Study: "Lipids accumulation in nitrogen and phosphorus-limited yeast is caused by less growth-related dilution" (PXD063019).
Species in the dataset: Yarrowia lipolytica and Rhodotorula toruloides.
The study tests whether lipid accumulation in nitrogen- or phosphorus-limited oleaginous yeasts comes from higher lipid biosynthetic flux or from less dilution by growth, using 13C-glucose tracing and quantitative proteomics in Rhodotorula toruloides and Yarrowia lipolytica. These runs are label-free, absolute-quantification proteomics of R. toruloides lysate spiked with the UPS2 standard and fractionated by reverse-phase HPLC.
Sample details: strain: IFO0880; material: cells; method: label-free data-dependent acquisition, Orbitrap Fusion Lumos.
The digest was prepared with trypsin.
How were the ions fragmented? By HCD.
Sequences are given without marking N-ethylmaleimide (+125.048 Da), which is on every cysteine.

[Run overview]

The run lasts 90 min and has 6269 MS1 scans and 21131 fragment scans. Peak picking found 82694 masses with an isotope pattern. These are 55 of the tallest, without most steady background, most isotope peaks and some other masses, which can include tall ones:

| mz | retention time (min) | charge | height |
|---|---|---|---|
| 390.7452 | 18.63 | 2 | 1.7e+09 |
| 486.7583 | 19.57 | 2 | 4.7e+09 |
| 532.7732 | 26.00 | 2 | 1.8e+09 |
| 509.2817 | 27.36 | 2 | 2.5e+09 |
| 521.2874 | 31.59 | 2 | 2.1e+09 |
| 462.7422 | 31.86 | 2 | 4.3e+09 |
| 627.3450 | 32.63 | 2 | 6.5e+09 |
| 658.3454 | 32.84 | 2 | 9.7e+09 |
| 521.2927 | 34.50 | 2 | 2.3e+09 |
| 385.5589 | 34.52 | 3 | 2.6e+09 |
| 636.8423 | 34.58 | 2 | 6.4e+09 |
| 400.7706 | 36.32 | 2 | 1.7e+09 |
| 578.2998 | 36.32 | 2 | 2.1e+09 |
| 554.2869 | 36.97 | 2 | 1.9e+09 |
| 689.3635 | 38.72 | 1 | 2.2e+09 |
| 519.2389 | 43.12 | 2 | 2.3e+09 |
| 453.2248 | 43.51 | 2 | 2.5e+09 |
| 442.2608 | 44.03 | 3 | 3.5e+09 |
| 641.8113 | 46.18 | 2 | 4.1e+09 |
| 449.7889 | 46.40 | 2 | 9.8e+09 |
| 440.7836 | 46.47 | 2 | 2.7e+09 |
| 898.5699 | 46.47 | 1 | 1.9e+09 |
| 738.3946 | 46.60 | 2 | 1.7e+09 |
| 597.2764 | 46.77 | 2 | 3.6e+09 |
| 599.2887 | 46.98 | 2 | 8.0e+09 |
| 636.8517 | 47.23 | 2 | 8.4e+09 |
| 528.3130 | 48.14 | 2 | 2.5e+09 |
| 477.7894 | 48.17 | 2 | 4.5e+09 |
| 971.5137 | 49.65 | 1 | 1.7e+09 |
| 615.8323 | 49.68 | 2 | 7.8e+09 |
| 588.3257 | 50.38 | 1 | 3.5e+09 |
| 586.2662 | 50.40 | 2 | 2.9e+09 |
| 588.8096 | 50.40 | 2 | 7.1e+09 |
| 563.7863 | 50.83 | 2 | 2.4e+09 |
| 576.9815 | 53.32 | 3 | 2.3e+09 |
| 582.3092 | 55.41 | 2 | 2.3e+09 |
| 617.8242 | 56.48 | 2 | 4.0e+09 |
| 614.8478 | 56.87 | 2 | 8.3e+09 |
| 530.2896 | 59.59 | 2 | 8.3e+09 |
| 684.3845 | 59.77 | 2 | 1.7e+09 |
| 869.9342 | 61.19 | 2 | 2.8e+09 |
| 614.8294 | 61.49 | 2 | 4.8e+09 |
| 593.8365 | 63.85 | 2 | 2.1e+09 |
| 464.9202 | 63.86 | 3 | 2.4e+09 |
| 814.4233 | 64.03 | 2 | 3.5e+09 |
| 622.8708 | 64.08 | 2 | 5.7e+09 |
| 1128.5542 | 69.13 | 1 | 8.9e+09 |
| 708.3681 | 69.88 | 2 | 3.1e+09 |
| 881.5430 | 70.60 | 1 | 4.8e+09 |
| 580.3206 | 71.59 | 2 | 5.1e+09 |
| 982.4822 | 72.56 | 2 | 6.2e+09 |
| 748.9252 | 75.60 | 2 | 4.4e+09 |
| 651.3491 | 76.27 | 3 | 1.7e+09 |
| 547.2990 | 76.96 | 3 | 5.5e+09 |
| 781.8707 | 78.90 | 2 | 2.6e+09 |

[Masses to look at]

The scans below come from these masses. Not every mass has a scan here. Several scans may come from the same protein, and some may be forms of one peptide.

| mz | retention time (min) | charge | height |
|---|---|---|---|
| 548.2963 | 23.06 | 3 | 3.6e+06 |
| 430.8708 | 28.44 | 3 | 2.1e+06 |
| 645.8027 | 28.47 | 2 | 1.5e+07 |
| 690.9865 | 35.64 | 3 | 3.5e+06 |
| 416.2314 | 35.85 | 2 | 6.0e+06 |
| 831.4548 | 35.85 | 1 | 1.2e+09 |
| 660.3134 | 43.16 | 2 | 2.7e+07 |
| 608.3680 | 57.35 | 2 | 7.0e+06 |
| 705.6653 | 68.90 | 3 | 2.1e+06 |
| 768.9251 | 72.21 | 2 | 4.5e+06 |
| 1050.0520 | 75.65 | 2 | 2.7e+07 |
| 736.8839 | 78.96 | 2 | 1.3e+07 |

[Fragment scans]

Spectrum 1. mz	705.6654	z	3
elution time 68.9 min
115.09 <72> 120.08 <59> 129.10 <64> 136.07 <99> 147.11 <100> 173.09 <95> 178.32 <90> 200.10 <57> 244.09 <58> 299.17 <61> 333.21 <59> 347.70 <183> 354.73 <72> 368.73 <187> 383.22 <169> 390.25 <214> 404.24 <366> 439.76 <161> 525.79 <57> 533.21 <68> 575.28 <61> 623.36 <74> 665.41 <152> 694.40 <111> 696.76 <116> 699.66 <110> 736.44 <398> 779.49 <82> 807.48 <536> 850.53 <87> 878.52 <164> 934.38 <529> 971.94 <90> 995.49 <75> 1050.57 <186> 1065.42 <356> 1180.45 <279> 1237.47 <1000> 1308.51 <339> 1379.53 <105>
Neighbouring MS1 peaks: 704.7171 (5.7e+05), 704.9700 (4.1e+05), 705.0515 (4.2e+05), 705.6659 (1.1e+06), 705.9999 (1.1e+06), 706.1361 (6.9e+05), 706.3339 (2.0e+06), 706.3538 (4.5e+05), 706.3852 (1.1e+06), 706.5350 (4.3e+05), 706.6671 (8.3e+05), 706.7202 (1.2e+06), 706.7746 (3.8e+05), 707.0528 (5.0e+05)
Sequence: LNRLPAAAAGDMCMCTVK
Estimated confidence: 99%
Peak identities: y1-H2O at 129.10; y1 at 147.11; internal-AAG at 200.10; internal-AGD at 244.09; b6 2+ at 333.21; b7 2+ at 368.73; b8 2+ at 404.24; b9 2+ at 439.76; b11 2+ at 525.79; y7 2+ at 533.21; y4 at 575.28; b6 at 665.41; p-H2O 3+ at 699.66; b7 at 736.44; a8 at 779.49; b8 at 807.48; b9 at 878.52; y6 at 934.38; b11 at 1050.57; y7 at 1065.42; y8 at 1180.45; y9 at 1237.47; y10 at 1308.51; y11 at 1379.53

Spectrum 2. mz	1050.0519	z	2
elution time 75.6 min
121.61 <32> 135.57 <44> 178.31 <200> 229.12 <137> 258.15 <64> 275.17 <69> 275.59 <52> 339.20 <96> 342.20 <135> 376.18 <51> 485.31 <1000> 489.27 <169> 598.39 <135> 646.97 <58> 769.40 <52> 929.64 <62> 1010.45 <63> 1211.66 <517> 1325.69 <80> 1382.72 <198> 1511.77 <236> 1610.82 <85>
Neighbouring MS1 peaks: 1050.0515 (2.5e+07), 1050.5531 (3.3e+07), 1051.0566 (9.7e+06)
Sequence: VEIFVEGNPNSSDIIPIQK
Estimated confidence: 99%
Peak identities: b2 at 229.12; y2-NH3 at 258.15; y2 at 275.17; internal-PIQ at 339.20; b3 at 342.20; y4 at 485.31; b4 at 489.27; y5 at 598.39; y11 at 1211.66; y12 at 1325.69; y13 at 1382.72; y14 at 1511.77; y15 at 1610.82

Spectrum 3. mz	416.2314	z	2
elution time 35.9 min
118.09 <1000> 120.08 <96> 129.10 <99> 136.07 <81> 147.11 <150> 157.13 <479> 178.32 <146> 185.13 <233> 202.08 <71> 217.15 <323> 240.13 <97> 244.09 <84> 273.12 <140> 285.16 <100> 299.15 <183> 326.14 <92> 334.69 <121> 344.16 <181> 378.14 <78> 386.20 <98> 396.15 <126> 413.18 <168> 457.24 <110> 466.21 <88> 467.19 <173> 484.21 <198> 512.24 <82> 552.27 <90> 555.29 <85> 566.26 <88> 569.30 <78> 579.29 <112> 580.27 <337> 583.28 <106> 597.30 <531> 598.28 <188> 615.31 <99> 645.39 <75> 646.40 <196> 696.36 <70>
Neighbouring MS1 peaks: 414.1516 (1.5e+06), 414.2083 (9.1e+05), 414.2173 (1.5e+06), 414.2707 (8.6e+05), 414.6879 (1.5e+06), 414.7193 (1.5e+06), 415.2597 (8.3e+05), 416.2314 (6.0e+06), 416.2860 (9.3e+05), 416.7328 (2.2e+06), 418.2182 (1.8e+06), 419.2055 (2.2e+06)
Sequence: IASNAGTVV
Estimated confidence: 85%
Lower-ranked matches: anything else 15%
Peak identities: y1 at 118.09; a2 at 157.13; b2 at 185.13; internal-SN at 202.08; y2 at 217.15; internal-ASN at 273.12; internal-ASNA at 344.16; b4 at 386.20; b5 at 457.24; b7-H2O at 597.30; b7-NH3 at 598.28; b7 at 615.31; b8-H2O at 696.36

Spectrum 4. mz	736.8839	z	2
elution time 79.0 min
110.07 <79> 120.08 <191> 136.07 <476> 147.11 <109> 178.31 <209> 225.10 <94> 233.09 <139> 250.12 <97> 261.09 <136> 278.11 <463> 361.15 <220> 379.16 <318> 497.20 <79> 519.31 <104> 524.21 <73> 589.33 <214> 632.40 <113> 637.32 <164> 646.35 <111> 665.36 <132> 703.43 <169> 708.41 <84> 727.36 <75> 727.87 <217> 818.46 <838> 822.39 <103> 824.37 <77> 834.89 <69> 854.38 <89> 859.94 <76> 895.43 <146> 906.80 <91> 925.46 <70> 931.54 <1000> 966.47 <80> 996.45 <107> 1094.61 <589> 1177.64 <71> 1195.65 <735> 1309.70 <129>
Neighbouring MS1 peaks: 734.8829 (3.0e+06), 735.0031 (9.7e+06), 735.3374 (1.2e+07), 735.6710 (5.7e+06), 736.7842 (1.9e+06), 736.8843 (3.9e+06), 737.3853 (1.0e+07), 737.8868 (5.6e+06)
Sequence: YNTYIDALTSAIK
Estimated confidence: 99%
Peak identities: imm. Y at 136.07; y1 at 147.11; a2 at 250.12; b2-NH3 at 261.09; b2 at 278.11; b3-H2O at 361.15; b3 at 379.16; y5 at 519.31; b4-H2O at 524.21; y11-H2O 2+ at 589.33; y6 at 632.40; y12-H2O 2+ at 646.35; y7 at 703.43; p-H2O 2+ at 727.87; y8 at 818.46; y9 at 931.54; y10 at 1094.61; y11-H2O at 1177.64; y11 at 1195.65; y12 at 1309.70

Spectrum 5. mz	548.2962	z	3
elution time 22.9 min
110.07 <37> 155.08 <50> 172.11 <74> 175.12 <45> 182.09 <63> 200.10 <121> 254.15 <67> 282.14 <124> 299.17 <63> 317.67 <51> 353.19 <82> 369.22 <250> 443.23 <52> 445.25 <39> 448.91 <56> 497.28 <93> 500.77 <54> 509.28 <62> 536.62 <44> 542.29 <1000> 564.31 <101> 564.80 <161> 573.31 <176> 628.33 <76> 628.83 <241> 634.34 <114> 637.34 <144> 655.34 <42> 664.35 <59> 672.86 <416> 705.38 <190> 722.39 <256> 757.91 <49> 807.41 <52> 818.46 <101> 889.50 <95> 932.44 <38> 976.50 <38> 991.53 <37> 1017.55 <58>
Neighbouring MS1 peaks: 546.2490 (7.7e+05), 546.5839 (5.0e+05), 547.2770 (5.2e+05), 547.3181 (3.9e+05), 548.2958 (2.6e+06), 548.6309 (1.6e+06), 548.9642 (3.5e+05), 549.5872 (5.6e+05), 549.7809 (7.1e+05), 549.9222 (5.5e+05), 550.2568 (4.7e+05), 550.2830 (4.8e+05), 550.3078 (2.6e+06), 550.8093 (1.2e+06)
Sequence: QAVAQQQAIAHQPPR
Estimated confidence: 99%
Peak identities: imm. H at 110.07; a2 at 172.11; y1 at 175.12; b2-H2O at 182.09; b2 at 200.10; b3-NH3 at 282.14; b3 at 299.17; y5 2+ at 317.67; y6 2+ at 353.19; y3 at 369.22; y8 2+ at 445.25; y12 3+ at 448.91; y4 at 497.28; y9-NH3 2+ at 500.77; y9 2+ at 509.28; p-H2O 3+ at 542.29; b11-H2O 2+ at 564.80; y10 2+ at 573.31; b12-H2O 2+ at 628.83; y5 at 634.34; y11 2+ at 637.34; y12-NH3 2+ at 664.35; y12 2+ at 672.86; y6 at 705.38; y13 2+ at 722.39; y14 2+ at 757.91; b8-H2O at 807.41; y7 at 818.46; y8 at 889.50; b10-H2O at 991.53; y9 at 1017.55

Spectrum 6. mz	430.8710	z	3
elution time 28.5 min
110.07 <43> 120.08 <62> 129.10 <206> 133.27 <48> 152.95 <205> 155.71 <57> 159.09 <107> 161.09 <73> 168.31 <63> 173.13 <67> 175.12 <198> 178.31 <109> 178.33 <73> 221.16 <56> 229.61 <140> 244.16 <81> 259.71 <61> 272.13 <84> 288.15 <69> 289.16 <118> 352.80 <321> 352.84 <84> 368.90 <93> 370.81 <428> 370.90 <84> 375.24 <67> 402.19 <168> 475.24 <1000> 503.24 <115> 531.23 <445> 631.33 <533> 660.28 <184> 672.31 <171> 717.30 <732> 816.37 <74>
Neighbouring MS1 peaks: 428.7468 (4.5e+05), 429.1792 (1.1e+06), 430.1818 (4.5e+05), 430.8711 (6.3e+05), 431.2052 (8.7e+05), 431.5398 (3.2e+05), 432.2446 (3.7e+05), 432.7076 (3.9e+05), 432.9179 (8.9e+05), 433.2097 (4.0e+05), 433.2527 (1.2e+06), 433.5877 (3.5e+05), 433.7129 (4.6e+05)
Sequence: RMNEEGVWNR
Estimated confidence: 99%
Peak identities: imm. W at 159.09; y1 at 175.12; y3-NH3 2+ at 229.61; y2-NH3 at 272.13; b2 at 288.15; y2 at 289.16; b3 at 402.19; y3 at 475.24; a4 at 503.24; b4 at 531.23; y5 at 631.33; b5 at 660.28; b6 at 717.30; b7 at 816.37

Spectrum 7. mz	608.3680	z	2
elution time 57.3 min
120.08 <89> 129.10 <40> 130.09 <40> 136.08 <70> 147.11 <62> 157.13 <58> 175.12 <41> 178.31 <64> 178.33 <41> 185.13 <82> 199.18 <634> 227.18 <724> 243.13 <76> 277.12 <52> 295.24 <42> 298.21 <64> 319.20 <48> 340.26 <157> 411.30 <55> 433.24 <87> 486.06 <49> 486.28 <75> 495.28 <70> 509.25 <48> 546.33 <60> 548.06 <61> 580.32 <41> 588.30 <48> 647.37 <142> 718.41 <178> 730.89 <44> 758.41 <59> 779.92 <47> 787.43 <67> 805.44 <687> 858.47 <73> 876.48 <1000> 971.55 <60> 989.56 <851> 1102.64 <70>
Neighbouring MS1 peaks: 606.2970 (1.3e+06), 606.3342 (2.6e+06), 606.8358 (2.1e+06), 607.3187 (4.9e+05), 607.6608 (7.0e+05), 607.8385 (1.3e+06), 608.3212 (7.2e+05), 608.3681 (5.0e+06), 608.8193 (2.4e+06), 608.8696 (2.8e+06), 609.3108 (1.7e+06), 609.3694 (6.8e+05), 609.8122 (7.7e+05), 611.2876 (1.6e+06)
Sequence: LLIASATLNATK
Estimated confidence: 99%
Peak identities: y1-H2O at 129.10; y1-NH3 at 130.09; y1 at 147.11; internal-IA-CO at 157.13; internal-IA at 185.13; a2 at 199.18; b2 at 227.18; internal-LIA at 298.21; y3 at 319.20; b3 at 340.26; b4 at 411.30; y4 at 433.24; y10-H2O 2+ at 486.28; y10 2+ at 495.28; y5 at 546.33; y6 at 647.37; y7 at 718.41; y8-H2O at 787.43; y8 at 805.44; y9-H2O at 858.47; y9 at 876.48; y10-H2O at 971.55; y10 at 989.56; y11 at 1102.64

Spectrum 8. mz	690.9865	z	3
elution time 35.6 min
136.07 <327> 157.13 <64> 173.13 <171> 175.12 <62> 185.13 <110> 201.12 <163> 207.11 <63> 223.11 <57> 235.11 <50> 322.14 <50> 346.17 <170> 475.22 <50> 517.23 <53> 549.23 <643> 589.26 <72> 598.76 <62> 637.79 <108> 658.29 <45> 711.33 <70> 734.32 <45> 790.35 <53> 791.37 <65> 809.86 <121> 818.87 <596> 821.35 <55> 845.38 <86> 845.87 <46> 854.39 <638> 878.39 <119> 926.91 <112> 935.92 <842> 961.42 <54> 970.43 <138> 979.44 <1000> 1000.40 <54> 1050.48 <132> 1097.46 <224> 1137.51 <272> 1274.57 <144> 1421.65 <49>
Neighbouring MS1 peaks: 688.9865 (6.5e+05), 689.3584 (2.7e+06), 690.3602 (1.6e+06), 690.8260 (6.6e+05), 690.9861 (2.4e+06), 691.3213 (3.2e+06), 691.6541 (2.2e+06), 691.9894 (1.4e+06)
Sequence: ISYAGSAFHSATSTTNANDR
Estimated confidence: 99%
Peak identities: imm. Y at 136.07; a2 at 173.13; y1 at 175.12; b2 at 201.12; internal-YA-CO at 207.11; internal-YA at 235.11; internal-SYA at 322.14; b3-H2O at 346.17; y4 at 475.22; y10-NH3 2+ at 517.23; y5 at 589.26; y12 2+ at 637.79; y13 2+ at 711.33; y15 2+ at 790.35; y7 at 791.37; y16-H2O 2+ at 809.86; y16 2+ at 818.87; y17-H2O 2+ at 845.38; y17-NH3 2+ at 845.87; y17 2+ at 854.39; y8 at 878.39; y18-H2O 2+ at 926.91; y18 2+ at 935.92; y9-H2O at 961.42; y19-H2O 2+ at 970.43; y9 at 979.44; y10 at 1050.48; y11 at 1137.51; y12 at 1274.57; y13 at 1421.65

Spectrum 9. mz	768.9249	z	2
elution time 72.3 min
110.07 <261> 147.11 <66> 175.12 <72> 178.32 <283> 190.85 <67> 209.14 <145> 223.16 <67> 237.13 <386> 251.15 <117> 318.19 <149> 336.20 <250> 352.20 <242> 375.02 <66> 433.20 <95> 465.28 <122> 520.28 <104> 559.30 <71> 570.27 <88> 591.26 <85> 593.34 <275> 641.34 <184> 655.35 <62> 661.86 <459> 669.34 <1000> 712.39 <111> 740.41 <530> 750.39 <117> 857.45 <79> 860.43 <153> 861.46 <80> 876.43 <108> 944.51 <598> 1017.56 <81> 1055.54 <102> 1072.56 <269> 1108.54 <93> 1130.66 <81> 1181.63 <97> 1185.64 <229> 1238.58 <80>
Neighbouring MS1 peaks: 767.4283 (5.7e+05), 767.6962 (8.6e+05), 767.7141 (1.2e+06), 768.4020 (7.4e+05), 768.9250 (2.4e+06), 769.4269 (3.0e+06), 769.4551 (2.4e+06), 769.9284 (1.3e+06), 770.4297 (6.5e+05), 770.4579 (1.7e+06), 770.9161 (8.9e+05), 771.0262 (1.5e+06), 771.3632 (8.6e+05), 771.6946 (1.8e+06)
Sequence: none found

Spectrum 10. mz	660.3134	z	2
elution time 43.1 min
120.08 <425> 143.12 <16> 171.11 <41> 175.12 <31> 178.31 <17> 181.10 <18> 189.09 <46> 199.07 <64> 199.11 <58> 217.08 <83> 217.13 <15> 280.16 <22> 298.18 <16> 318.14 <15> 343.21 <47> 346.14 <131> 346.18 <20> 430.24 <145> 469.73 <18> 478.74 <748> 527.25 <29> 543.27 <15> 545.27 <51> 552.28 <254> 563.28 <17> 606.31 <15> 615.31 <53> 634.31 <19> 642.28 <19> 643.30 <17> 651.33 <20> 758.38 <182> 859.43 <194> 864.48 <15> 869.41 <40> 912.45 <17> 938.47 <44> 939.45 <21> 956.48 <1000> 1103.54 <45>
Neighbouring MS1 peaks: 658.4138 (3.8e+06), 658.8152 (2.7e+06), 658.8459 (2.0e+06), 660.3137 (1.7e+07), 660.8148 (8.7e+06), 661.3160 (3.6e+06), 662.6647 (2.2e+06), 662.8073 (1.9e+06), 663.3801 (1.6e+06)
Sequence: DTFPTVNDSPAR
Estimated confidence: 99%
Peak identities: imm. F at 120.08; internal-PT-CO at 171.11; y1 at 175.12; internal-PT-H2O at 181.10; a2 at 189.09; b2-H2O at 199.07; internal-PT at 199.11; b2 at 217.08; internal-PTV-H2O at 280.16; internal-PTV at 298.18; y3 at 343.21; b3-H2O at 346.14; y4 at 430.24; y9-H2O 2+ at 469.73; y9 2+ at 478.74; internal-PTVND at 527.25; y10-H2O 2+ at 543.27; y5 at 545.27; y10 2+ at 552.28; b6-H2O at 643.30; y7 at 758.38; y8 at 859.43; y9-H2O at 938.47; y9-NH3 at 939.45; y9 at 956.48; y10 at 1103.54

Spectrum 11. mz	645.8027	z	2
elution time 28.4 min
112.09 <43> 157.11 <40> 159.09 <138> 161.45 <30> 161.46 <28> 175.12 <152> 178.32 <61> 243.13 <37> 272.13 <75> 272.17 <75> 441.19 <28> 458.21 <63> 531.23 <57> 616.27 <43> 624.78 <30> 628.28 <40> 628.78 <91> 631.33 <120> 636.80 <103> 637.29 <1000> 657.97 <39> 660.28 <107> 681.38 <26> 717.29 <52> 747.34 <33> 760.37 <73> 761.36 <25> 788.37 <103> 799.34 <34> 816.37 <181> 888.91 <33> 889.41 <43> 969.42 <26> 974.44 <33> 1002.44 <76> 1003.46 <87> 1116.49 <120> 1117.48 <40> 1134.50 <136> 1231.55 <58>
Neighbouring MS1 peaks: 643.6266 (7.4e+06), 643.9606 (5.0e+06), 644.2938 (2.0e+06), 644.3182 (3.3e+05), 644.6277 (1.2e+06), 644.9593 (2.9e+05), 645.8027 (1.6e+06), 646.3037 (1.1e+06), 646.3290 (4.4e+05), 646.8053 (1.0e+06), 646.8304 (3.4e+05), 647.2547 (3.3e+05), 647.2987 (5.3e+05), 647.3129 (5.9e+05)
Same neutral mass as scan 6, in a different charge state and at about the same time. Recurring here: that scan's b4, b5, b6, b7, y1 and y5.
Sequence: RMNEEGVWNR
Estimated confidence: 99%
Peak identities: imm. R-NH3 at 112.09; y1-H2O at 157.11; imm. W at 159.09; y1 at 175.12; y2-NH3 at 272.13; y3-NH3 at 458.21; b4 at 531.23; y5 at 631.33; p-H2O 2+ at 636.80; p-NH3 2+ at 637.29; b5 at 660.28; b6 at 717.29; y6 at 760.37; a7 at 788.37; b7-NH3 at 799.34; b7 at 816.37; y7 at 889.41; a8 at 974.44; b8 at 1002.44; y8 at 1003.46; b9 at 1116.49; y9-NH3 at 1117.48; y9 at 1134.50

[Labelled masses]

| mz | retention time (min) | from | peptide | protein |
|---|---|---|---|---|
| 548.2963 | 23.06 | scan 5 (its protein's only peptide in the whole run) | QAVAQQQAIAHQPPR | Uncharacterized protein (A0A2T0ACL7) (rests on one peptide) |
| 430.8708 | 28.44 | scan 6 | RMNEEGVWNR | Uncharacterized protein (A0A0K3C5S7) |
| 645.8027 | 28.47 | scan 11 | RMNEEGVWNR | Uncharacterized protein (A0A0K3C5S7) |
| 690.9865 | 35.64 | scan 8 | ISYAGSAFHSATSTTNANDR | FGENESH: predicted gene_6.347 protein (A0A0K3CCT2) |
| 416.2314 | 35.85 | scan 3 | IASNAGTVV | 60S ribosomal protein l23 (A0A061AUT5) |
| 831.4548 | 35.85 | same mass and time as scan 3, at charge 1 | IASNAGTVV | 60S ribosomal protein l23 (A0A061AUT5) |
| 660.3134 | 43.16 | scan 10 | DTFPTVNDSPAR | FGENESH: predicted gene_6.347 protein (A0A0K3CCT2) |
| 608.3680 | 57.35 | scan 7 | LLIASATLNATK | RNA helicase (A0A061AD61) |
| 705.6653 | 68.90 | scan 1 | LNRLPAAAAGDMCMCTVK | 60S ribosomal protein l23 (A0A061AUT5) |
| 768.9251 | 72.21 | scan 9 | unknown | - |
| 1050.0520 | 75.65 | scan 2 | VEIFVEGNPNSSDIIPIQK | RNA helicase (A0A061AD61) |
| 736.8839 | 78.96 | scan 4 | YNTYIDALTSAIK | FGENESH: predicted gene_6.347 protein (A0A0K3CCT2) |

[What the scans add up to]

- Scans 1 and 3: 2 peptides of 60S ribosomal protein l23 (FGENESH: predicted gene_9.274, A0A061AUT5). These scans cover residues 50-67 and 133-141 of its 141 residues.
- Scans 2 and 7: 2 peptides of RNA helicase (RHTO0S_01e00298g, A0A061AD61). These scans cover residues 609-620 and 986-1004 of its 1115 residues.
- Scans 4, 8 and 10: 3 peptides of FGENESH: predicted gene_6.347 protein (FGENESH: predicted gene_6.347, A0A0K3CCT2). These scans cover residues 601-612, 1307-1326 and 1406-1418 of its 1510 residues.